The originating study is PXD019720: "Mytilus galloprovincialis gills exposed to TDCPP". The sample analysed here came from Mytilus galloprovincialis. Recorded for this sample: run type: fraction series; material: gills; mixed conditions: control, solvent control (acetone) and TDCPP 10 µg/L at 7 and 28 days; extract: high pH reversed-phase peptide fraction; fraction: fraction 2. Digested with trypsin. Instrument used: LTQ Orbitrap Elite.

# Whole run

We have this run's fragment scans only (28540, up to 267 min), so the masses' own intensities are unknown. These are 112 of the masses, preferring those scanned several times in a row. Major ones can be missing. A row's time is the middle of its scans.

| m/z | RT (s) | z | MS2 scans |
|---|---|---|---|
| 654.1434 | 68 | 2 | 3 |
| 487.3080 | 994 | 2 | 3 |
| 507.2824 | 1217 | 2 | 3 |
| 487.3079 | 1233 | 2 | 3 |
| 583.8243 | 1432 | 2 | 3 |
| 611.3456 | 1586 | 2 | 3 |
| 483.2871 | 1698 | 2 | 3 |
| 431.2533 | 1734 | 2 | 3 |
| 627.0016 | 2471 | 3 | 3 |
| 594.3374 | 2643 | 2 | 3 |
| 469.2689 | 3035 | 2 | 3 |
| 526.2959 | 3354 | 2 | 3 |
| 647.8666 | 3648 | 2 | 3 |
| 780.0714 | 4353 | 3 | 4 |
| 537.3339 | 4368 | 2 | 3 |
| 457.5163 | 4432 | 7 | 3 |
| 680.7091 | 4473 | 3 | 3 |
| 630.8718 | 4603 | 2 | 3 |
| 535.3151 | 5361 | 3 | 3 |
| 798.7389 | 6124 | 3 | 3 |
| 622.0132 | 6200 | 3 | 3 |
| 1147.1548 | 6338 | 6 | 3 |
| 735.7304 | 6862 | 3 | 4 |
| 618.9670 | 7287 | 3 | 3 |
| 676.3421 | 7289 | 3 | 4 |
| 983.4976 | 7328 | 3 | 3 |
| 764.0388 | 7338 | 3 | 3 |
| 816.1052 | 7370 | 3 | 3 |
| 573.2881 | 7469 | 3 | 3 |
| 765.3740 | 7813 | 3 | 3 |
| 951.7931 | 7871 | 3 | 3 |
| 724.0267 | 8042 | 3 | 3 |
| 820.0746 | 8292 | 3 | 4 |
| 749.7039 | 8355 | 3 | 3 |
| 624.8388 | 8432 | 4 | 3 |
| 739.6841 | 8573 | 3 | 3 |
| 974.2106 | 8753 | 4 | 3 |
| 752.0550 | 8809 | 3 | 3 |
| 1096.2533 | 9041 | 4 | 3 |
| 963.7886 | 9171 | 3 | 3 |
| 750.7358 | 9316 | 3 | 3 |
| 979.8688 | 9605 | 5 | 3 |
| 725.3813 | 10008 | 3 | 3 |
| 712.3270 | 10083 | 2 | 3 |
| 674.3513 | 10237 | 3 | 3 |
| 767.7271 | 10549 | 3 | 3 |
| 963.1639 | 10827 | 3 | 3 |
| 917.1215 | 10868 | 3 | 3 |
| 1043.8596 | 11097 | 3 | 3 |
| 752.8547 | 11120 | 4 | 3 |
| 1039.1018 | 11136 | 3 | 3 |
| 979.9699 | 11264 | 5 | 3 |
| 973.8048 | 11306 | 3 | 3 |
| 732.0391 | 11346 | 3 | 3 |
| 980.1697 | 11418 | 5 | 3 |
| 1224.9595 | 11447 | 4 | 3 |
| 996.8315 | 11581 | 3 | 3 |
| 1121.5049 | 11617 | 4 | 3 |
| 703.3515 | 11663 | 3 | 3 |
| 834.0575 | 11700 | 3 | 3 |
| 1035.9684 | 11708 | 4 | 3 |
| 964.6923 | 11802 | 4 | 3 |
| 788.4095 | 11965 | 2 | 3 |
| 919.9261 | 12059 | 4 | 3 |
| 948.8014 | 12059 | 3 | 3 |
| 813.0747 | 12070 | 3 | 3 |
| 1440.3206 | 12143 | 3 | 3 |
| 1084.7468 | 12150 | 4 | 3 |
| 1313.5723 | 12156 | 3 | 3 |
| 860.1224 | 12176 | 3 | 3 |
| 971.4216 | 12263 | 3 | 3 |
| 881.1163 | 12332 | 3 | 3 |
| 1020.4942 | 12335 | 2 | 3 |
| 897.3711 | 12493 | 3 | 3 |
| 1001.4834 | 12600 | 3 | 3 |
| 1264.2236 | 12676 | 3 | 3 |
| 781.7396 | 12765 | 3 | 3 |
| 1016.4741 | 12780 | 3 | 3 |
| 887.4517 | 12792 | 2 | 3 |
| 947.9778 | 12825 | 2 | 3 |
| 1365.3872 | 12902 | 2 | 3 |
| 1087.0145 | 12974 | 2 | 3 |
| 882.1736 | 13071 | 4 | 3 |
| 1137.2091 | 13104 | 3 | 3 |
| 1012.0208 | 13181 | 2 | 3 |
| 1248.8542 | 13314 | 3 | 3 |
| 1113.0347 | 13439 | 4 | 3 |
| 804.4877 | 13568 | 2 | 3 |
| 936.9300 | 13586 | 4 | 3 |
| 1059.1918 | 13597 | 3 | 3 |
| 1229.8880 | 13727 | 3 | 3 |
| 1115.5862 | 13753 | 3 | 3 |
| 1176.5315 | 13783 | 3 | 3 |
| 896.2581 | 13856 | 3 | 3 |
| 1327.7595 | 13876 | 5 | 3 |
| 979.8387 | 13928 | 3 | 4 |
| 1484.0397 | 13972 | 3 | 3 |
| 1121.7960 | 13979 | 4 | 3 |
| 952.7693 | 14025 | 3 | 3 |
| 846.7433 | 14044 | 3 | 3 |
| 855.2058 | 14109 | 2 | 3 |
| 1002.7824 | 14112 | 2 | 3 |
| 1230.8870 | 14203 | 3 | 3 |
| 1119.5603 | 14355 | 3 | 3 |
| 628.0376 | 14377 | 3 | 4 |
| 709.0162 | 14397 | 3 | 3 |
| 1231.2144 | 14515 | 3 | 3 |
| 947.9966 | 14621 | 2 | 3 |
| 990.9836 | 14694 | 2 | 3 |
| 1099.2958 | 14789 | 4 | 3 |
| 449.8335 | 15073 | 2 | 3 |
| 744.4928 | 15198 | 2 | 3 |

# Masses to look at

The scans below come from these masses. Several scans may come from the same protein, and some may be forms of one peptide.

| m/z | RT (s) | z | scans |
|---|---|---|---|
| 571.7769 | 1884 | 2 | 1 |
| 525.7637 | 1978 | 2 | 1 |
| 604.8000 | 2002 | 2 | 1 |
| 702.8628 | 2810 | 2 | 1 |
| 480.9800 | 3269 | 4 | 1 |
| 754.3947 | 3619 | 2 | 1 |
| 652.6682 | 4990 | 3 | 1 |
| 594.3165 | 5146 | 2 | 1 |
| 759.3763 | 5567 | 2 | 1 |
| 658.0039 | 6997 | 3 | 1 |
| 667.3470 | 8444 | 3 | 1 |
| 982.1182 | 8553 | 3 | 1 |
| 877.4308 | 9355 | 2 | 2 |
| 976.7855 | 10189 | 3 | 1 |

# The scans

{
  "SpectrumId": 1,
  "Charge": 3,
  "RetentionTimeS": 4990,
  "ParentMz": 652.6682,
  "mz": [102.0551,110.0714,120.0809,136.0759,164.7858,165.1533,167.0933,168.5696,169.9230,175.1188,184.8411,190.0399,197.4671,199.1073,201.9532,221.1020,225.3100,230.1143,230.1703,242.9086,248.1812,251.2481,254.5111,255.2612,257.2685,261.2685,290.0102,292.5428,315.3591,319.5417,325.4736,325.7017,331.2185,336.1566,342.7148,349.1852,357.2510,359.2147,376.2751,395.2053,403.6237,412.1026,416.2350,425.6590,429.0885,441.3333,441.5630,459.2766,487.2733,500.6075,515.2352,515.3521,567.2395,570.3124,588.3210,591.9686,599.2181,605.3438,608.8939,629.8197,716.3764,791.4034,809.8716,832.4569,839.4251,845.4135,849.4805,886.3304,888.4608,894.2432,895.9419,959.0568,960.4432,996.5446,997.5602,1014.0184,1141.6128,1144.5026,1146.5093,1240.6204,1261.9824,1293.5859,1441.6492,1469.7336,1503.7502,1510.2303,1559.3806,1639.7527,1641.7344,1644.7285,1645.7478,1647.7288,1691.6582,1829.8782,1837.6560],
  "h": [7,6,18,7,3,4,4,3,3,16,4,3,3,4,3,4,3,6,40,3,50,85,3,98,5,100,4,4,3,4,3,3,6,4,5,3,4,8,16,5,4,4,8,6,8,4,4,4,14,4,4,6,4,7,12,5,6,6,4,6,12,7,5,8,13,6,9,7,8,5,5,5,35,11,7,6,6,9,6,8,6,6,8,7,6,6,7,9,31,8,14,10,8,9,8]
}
Sequences that fit: {"[TMT6plex]-EGATQEDFGEMK[TMT6plex]R": "99%"}
From: Uncharacterized protein (MGAL_10B021500, A0A8B6E2P3)
Ion assignments:
  102.0551 E immonium
  120.0809 F immonium
  175.1188 y1
  230.1143 int GAT
  230.1703 intact tag
  331.2185 a1
  359.2147 b1
  416.2350 b2
  459.2766 a3
  487.2733 b3
  515.3521 y2-NH3
  570.3124 b4-H2O
  588.3210 b4
  716.3764 b5
  832.4569 y5-NH3
  845.4135 b6
  849.4805 y5
  960.4432 b7
  996.5446 y6
  1146.5093 b9-H2O
  1240.6204 y8
  1293.5859 b10
  1469.7336 y10

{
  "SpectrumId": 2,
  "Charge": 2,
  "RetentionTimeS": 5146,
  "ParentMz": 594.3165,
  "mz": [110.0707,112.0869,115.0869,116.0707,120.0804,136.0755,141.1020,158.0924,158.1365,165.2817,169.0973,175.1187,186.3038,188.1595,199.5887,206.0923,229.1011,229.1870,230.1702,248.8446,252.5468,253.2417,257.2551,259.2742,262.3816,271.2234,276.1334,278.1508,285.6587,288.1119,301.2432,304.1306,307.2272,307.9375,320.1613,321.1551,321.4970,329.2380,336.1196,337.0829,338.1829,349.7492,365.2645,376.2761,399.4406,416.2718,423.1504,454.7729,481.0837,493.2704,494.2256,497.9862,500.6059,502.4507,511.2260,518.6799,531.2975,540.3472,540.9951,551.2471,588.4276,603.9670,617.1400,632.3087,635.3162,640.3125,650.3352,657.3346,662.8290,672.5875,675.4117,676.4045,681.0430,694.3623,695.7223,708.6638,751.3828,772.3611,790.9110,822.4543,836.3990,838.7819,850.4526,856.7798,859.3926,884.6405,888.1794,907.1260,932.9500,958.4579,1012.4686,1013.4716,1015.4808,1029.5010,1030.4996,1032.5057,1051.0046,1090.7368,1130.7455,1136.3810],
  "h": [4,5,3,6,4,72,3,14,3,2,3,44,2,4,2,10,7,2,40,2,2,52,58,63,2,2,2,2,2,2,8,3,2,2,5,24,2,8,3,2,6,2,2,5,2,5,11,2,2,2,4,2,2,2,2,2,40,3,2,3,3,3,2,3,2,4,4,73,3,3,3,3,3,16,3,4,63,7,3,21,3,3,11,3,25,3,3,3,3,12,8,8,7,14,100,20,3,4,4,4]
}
Sequences that fit: {"[TMT6plex]-VSDYGVYR": "99%"}
From: L-dopachrome isomerase (MGAL_10B021537, A0A8B6DNR8)
Ion assignments:
  112.0869 R-NH3 immonium
  136.0755 Y immonium
  158.0924 y1-NH3
  175.1187 y1
  230.1702 intact tag
  301.2432 a1
  320.1613 int YGV
  321.1551 y2-NH3
  329.2380 b1
  336.1196 int DYG
  338.1829 y2
  416.2718 b2
  423.1504 int SDYG
  531.2975 b3
  640.3125 y5-NH3
  657.3346 y5
  694.3623 b4
  751.3828 b5
  772.3611 y6
  822.4543 a6
  850.4526 b6
  859.3926 y7

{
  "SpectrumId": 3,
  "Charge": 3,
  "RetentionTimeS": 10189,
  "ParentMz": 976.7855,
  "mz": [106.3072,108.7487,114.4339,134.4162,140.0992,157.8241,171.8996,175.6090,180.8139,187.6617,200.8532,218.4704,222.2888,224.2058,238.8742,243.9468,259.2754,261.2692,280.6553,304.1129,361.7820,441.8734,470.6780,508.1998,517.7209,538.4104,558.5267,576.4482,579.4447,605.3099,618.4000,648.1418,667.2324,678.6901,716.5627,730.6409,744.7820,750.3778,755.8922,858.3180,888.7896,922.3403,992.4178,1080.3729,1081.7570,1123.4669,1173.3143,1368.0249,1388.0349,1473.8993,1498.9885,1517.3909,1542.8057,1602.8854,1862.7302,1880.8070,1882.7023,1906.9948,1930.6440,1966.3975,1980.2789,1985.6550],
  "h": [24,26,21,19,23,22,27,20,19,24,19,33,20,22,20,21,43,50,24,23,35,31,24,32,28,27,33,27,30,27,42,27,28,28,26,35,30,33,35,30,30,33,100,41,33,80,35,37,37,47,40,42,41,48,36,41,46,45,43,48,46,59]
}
Sequences that fit: {"[TMT6plex]-NADMSEDMQQDAVDC[Carbamidomethyl]ATQALEK[TMT6plex]": "60%"}
From: Dynein light chain (MGAL_10B051004, A0A8B6HJF0), if the peptide is right
Ion assignments:
  618.4000 y3
  992.4178 b7
  1123.4669 b8

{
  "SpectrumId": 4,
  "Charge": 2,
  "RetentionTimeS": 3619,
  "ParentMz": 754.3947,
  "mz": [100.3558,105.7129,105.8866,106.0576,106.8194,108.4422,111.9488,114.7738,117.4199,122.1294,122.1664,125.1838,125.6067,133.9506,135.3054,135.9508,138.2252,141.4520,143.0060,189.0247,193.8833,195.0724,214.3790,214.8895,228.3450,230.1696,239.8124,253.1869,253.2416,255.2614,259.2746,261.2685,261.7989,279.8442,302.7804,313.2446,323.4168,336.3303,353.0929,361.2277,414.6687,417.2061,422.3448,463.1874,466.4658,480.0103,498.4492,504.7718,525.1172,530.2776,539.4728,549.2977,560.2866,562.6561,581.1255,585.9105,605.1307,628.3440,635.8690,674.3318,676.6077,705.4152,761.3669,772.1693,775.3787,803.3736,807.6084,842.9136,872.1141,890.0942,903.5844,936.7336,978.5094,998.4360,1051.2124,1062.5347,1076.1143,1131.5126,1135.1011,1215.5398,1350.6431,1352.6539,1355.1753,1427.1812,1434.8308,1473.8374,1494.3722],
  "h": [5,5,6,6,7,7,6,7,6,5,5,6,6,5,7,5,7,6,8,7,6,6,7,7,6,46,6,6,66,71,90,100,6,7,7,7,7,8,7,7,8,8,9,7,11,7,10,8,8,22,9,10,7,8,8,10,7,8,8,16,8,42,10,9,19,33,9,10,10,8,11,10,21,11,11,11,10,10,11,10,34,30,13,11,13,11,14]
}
Sequences that fit: {"[TMT6plex]-NADGSEPMK[TMT6plex]T": "90%"}
From: 26S proteasome complex subunit SEM1 (MGAL_10B017475, A0A8B6F6G5)
Ion assignments:
  230.1696 intact tag
  530.2776 b3
  674.3318 b5
  705.4152 y4
  775.3787 a6
  803.3736 b6
  978.5094 y7

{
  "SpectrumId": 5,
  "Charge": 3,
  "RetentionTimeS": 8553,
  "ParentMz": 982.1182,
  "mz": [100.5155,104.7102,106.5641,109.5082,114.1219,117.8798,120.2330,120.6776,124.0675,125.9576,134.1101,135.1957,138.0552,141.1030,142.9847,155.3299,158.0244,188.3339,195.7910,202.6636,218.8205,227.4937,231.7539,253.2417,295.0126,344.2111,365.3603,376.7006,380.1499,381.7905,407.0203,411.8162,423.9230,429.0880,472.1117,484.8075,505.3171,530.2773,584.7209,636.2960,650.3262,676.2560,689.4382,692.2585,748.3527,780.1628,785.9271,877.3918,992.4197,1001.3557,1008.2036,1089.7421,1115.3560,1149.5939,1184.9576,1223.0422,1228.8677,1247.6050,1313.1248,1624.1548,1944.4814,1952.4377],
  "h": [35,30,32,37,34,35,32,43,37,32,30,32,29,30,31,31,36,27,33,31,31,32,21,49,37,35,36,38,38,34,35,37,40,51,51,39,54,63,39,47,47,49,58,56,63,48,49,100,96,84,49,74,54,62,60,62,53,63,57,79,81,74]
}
Sequences that fit: {"[TMT6plex]-NADMSEDM[Oxidation]QQDAVDC[Carbamidomethyl]ATQALEK[TMT6plex]": "90%"}
From: Dynein light chain (MGAL_10B051004, A0A8B6HJF0)
Ion assignments:
  344.2111 b1
  505.3171 y2
  530.2773 b3
  689.4382 y4
  748.3527 b5
  877.3918 b6
  992.4197 b7
  1247.6050 y9-NH3

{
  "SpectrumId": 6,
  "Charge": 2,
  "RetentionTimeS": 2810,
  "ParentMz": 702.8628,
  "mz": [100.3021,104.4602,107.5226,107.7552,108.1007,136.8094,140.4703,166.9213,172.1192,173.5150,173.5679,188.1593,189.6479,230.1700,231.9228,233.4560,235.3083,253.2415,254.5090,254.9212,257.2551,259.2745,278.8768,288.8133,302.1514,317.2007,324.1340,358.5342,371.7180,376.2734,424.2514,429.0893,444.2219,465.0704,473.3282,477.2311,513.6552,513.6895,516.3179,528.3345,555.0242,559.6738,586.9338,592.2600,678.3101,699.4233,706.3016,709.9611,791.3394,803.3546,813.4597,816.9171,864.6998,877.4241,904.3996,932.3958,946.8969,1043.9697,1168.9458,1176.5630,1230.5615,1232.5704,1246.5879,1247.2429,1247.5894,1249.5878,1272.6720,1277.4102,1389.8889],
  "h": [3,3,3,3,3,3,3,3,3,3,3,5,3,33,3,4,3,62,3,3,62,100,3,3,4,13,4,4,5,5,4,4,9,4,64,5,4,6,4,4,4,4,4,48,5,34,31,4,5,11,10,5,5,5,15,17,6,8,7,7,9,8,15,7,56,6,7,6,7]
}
Sequences that fit: {"[TMT6plex]-SC[Carbamidomethyl]DNPEPK[TMT6plex]": "99%"}
From: Uncharacterized protein (MGAL_10B020862, A0A8B6ERS9)
Ion assignments:
  230.1700 intact tag
  317.2007 b1
  376.2734 y1
  473.3282 y2
  477.2311 b2
  592.2600 b3
  678.3101 a4
  699.4233 y4
  706.3016 b4
  803.3546 b5
  813.4597 y5
  904.3996 a6
  932.3958 b6

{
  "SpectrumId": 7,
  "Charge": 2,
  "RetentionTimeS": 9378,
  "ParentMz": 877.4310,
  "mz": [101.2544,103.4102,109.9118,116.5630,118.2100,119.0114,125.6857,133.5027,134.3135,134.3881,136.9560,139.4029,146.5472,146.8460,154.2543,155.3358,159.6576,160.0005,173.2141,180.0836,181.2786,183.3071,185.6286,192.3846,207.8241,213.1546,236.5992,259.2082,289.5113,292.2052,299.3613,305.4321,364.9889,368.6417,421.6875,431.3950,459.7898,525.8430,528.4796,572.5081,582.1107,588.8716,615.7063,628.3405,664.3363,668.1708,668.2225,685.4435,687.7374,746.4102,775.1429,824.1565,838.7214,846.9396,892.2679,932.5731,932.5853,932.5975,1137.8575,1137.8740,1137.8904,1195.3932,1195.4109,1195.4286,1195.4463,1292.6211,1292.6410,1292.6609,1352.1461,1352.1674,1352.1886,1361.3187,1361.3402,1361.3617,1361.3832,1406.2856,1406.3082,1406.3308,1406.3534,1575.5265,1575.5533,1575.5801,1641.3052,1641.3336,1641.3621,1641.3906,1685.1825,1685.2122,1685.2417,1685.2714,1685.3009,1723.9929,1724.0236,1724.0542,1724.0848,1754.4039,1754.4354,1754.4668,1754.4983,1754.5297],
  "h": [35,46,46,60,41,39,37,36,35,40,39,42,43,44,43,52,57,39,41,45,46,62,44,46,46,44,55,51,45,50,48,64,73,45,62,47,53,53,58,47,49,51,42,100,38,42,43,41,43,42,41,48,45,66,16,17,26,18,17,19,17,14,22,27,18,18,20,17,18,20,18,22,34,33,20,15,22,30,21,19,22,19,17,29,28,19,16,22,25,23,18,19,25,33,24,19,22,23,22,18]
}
Sequences that fit: no peptide assigned

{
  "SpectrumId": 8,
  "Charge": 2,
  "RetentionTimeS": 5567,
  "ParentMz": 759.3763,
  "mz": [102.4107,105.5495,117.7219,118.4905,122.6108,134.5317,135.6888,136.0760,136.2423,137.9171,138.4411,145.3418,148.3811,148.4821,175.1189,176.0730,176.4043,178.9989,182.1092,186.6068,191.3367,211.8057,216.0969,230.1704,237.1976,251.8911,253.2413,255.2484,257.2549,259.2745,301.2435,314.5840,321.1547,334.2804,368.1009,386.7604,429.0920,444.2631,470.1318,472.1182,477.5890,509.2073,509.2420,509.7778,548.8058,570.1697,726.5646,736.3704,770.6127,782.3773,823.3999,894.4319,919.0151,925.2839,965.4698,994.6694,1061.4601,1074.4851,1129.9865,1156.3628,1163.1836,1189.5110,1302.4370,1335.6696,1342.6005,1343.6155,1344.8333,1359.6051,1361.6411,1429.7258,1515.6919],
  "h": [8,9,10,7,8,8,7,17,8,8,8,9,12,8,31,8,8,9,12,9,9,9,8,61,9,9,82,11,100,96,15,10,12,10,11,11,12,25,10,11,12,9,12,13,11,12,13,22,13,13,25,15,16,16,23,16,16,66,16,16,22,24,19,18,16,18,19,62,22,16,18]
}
Sequences that fit: {"[TMT6plex]-VDYESAASQYR": "99%"}
From: SEL1 protein (MGAL_10B075634, A0A8B6CM89)
Ion assignments:
  136.0760 Y immonium
  175.1189 y1
  230.1704 intact tag
  301.2435 a1
  321.1547 y2-NH3
  444.2631 b2
  736.3704 b4
  782.3773 y7
  823.3999 b5
  894.4319 b6
  965.4698 b7
  1074.4851 y9
  1189.5110 y10
  1343.6155 b10

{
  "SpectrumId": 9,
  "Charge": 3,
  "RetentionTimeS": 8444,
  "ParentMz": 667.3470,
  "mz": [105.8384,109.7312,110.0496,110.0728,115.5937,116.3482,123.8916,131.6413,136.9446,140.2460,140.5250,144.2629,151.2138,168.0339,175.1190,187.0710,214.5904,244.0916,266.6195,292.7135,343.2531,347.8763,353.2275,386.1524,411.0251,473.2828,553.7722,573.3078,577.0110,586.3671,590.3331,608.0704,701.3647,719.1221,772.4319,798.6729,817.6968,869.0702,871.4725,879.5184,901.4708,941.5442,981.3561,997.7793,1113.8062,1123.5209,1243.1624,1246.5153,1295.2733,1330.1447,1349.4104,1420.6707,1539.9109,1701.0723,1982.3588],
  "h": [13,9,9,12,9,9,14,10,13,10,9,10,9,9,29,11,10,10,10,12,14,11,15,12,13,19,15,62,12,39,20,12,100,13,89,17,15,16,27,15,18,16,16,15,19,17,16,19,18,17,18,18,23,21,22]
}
Sequences that fit: none found

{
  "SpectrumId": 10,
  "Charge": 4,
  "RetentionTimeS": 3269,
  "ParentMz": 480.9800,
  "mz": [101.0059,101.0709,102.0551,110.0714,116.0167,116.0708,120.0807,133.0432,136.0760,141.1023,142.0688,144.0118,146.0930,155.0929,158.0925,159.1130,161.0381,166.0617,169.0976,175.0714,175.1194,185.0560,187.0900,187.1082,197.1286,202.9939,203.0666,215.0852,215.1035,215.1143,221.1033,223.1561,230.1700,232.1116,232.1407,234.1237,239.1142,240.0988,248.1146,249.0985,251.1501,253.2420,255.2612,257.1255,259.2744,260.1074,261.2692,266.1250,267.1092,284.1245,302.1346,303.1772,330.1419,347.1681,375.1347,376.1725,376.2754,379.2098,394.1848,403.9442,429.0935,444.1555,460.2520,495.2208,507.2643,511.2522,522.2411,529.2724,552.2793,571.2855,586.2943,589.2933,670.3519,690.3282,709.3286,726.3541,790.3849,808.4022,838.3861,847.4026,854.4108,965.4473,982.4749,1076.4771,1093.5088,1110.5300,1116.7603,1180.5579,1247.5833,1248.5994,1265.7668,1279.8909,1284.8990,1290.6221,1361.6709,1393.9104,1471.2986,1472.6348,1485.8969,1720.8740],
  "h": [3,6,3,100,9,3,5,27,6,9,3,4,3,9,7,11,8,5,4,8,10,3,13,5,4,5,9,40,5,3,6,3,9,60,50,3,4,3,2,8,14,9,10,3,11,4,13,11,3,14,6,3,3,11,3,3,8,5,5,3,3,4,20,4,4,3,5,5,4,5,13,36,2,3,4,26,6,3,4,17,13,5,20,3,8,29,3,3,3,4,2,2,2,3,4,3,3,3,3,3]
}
Sequences that fit: {"C[Carbamidomethyl]VDSVLHQQQHEIDGR": "99%"}
From: RNA-binding protein Musashi (MGAL_10B071074, A0A8B6E2E1)
Ion assignments:
  101.0709 Q immonium
  102.0551 E immonium
  110.0714 H immonium
  133.0432 a1
  158.0925 y1-NH3
  159.1130 int SV-CO
  169.0976 int SV-H2O
  175.0714 int DS-CO
  175.1194 y1
  185.0560 int DS-H2O
  187.1082 int SV
  203.0666 int DS
  215.1035 int VD
  215.1143 y2-NH3
  223.1561 int LH-CO
  232.1116 a2
  232.1407 y2
  239.1142 int HE-CO
  249.0985 int HE-H2O
  251.1501 int LH
  257.1255 int QQ
  260.1074 b2
  266.1250 int HQ
  267.1092 int HE
  284.1245 int VDS-H2O
  302.1346 int VDS
  330.1419 y3-NH3
  347.1681 y3
  375.1347 b3
  379.2098 int LHQ
  394.1848 int HQQ
  444.1555 b4-H2O
  460.2520 y4
  495.2208 int HEID
  507.2643 int LHQQ
  522.2411 int HQQQ
  571.2855 y5-H2O
  589.2933 y5
  709.3286 y6-NH3
  726.3541 y6
  854.4108 y7
  965.4473 y8-NH3
  982.4749 y8
  1093.5088 y9-NH3
  1110.5300 y9
  1247.5833 y10

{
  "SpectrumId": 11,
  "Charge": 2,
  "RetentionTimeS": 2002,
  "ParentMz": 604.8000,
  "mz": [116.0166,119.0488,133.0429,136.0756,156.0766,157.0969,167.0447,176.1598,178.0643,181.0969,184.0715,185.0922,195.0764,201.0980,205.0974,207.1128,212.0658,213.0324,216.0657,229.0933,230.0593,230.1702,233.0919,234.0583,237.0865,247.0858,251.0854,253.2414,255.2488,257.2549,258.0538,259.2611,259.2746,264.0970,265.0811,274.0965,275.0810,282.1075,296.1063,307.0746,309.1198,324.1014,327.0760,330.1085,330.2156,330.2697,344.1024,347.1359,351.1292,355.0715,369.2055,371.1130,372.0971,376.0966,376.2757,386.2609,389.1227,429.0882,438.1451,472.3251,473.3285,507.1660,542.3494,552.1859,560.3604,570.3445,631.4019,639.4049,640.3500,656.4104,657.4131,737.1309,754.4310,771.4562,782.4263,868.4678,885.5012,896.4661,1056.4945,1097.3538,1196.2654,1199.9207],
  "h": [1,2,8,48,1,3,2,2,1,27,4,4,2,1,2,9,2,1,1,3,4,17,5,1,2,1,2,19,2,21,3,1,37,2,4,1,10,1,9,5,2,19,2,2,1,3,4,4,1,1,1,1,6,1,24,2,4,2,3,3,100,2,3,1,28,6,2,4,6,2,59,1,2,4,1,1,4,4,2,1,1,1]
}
Sequences that fit: {"YC[Carbamidomethyl]NNPSPK[TMT6plex]": "99%"}
From: Uncharacterized protein (MGAL_10B020862, A0A8B6ERS9)
Ion assignments:
  133.0429 C(cam) immonium
  136.0756 Y immonium
  157.0969 int PS-CO
  185.0922 int PS
  201.0980 int NN-CO
  229.0933 int NN
  230.1702 intact tag
  247.0858 int C[Carbamidomethyl]N-CO
  275.0810 int C[Carbamidomethyl]N
  296.1063 a2
  324.1014 b2
  376.2757 y1
  389.1227 int C[Carbamidomethyl]NN
  438.1451 b3
  473.3285 y2
  542.3494 y3-H2O
  552.1859 b4
  560.3604 y3
  639.4049 y4-H2O
  657.4131 y4
  754.4310 y5-NH3
  771.4562 y5
  868.4678 y6-NH3
  885.5012 y6

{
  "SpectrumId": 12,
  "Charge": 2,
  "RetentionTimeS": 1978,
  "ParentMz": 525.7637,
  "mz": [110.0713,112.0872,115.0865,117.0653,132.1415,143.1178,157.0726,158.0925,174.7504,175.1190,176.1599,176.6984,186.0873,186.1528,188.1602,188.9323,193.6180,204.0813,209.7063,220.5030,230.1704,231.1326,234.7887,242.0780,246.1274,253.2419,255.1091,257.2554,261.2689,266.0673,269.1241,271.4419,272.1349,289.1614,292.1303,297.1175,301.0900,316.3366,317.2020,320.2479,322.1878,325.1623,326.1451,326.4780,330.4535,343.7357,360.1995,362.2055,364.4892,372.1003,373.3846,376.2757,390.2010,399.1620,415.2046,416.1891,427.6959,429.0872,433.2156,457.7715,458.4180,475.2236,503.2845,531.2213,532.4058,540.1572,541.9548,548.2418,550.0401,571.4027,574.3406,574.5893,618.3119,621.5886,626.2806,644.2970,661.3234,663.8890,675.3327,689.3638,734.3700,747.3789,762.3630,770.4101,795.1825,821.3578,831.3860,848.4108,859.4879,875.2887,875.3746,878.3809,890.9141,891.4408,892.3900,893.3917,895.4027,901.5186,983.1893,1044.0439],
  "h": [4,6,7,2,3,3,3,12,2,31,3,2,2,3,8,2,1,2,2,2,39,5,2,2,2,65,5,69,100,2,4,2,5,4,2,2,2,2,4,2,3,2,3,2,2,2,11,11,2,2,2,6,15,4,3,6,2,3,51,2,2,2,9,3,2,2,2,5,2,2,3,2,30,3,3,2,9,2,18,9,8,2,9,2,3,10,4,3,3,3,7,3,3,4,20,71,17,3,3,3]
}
Sequences that fit: {"[TMT6plex]-C[Carbamidomethyl]LDGSNR": "99%"}
From: Uncharacterized protein (MGAL_10B090098, A0A8B6EVL5)
Ion assignments:
  112.0872 R-NH3 immonium
  158.0925 y1-NH3
  175.1190 y1
  230.1704 intact tag
  272.1349 y2-NH3
  289.1614 y2
  362.2055 a1
  390.2010 b1
  415.2046 y4-H2O
  416.1891 y4-NH3
  433.2156 y4
  503.2845 b2
  548.2418 y5
  618.3119 b3
  644.2970 y6-NH3
  661.3234 y6
  675.3327 b4
  734.3700 a5
  762.3630 b5

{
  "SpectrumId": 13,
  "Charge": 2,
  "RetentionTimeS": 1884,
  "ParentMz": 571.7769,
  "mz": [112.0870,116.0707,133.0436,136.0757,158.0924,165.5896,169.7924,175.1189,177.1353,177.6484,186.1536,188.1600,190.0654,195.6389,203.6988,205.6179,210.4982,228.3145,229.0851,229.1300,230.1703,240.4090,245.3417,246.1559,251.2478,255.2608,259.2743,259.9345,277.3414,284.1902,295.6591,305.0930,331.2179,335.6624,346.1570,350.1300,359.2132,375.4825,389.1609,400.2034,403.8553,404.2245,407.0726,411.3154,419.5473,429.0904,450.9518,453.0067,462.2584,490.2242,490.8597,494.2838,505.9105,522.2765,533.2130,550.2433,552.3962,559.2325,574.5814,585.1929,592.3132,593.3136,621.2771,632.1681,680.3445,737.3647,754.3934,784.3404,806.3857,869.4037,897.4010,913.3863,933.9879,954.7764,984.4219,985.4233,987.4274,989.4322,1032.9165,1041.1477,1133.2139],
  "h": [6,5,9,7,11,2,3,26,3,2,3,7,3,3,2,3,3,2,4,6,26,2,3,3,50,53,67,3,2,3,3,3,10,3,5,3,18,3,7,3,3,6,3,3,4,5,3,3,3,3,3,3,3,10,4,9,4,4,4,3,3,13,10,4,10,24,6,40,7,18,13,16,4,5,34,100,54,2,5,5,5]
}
Sequences that fit: {"[TMT6plex]-EYASGC[Carbamidomethyl]AR": "99%"}
From: Cilia- and flagella-associated protein 61 N-terminal domain-containing protein (MGAL_10B091724, A0A8B6H434)
Ion assignments:
  112.0870 R-NH3 immonium
  133.0436 C(cam) immonium
  136.0757 Y immonium
  158.0924 y1-NH3
  175.1189 y1
  229.1300 y2-NH3
  230.1703 intact tag
  246.1559 y2
  305.0930 int SGC[Carbamidomethyl]
  331.2179 a1
  359.2132 b1
  389.1609 y3-NH3
  494.2838 a2
  522.2765 b2
  533.2130 y5-NH3
  550.2433 y5
  593.3136 b3
  621.2771 y6
  680.3445 b4
  737.3647 b5
  784.3404 y7
  869.4037 a6
  897.4010 b6

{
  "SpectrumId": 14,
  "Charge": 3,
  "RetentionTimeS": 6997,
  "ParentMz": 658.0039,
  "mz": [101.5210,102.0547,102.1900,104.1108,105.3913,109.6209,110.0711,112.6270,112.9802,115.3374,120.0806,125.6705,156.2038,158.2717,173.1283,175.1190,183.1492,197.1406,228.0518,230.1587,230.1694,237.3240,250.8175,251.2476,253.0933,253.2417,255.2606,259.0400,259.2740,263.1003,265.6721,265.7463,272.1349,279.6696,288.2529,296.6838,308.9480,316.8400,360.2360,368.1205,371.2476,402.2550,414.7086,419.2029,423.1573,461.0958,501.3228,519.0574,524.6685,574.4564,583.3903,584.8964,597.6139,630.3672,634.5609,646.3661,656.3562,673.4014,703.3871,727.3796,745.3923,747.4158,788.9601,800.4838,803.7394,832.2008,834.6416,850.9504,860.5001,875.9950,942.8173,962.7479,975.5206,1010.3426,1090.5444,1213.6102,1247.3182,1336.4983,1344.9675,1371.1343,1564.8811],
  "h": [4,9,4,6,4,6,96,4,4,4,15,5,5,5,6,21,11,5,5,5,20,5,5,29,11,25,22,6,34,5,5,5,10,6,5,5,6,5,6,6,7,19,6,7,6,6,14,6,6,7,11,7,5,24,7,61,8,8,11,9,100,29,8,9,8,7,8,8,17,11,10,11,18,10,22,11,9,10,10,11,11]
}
Sequences that fit: {"[TMT6plex]-ATVEDHDDLTPIFNR": "99%"}
From: Cilia- and flagella-associated protein 61 N-terminal domain-containing protein (MGAL_10B091724, A0A8B6H434)
Ion assignments:
  102.0547 E immonium
  110.0711 H immonium
  120.0806 F immonium
  175.1190 y1
  230.1694 intact tag
  253.0933 int DH
  272.1349 y2-NH3
  368.1205 int DHD
  402.2550 b2
  419.2029 y3-NH3
  501.3228 b3
  630.3672 b4
  646.3661 y5
  727.3796 b5-H2O
  745.3923 b5
  747.4158 y6
  860.5001 y7
  975.5206 y8
  1090.5444 y9

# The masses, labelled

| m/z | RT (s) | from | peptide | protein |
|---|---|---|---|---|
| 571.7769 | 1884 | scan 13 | [TMT6plex]-EYASGC[Carbamidomethyl]AR | Cilia- and flagella-associated protein 61 N-terminal domain-containing protein (A0A8B6H434) |
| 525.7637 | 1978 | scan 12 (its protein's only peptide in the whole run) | [TMT6plex]-C[Carbamidomethyl]LDGSNR | Uncharacterized protein (A0A8B6EVL5) (rests on one peptide) |
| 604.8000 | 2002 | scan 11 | YC[Carbamidomethyl]NNPSPK[TMT6plex] | Uncharacterized protein (A0A8B6ERS9) |
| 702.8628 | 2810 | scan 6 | [TMT6plex]-SC[Carbamidomethyl]DNPEPK[TMT6plex] | Uncharacterized protein (A0A8B6ERS9) |
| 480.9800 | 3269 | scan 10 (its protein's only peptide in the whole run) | C[Carbamidomethyl]VDSVLHQQQHEIDGR | RNA-binding protein Musashi (A0A8B6E2E1) (rests on one peptide) |
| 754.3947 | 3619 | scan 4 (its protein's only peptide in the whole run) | [TMT6plex]-NADGSEPMK[TMT6plex]T | 26S proteasome complex subunit SEM1 (A0A8B6F6G5) (rests on one peptide) |
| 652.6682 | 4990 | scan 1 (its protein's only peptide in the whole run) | [TMT6plex]-EGATQEDFGEMK[TMT6plex]R | Uncharacterized protein (A0A8B6E2P3) (rests on one peptide) |
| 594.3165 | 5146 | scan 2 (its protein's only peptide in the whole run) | [TMT6plex]-VSDYGVYR | L-dopachrome isomerase (A0A8B6DNR8) (rests on one peptide) |
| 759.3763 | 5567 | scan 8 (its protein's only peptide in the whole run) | [TMT6plex]-VDYESAASQYR | SEL1 protein (A0A8B6CM89) (rests on one peptide) |
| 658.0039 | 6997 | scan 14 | [TMT6plex]-ATVEDHDDLTPIFNR | Cilia- and flagella-associated protein 61 N-terminal domain-containing protein (A0A8B6H434) |
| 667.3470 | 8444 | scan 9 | no label | - |
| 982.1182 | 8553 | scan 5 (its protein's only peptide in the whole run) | [TMT6plex]-NADMSEDM[Oxidation]QQDAVDC[Carbamidomethyl]ATQALEK[TMT6plex] | Dynein light chain (A0A8B6HJF0) (rests on one peptide) |
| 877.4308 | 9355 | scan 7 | no label | - |
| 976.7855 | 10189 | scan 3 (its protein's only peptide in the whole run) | [TMT6plex]-NADMSEDMQQDAVDC[Carbamidomethyl]ATQALEK[TMT6plex] (uncertain) | Dynein light chain (A0A8B6HJF0), if the peptide is right (rests on one peptide) |

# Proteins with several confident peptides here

- Scans 6 and 11: 2 peptides of Uncharacterized protein (MGAL_10B020862, A0A8B6ERS9). These scans cover residues 71-78 and 199-206 of its 870 residues.
- Scans 13 and 14: 2 peptides of Cilia- and flagella-associated protein 61 N-terminal domain-containing protein (MGAL_10B091724, A0A8B6H434). These scans cover residues 113-120 and 187-201 of its 499 residues.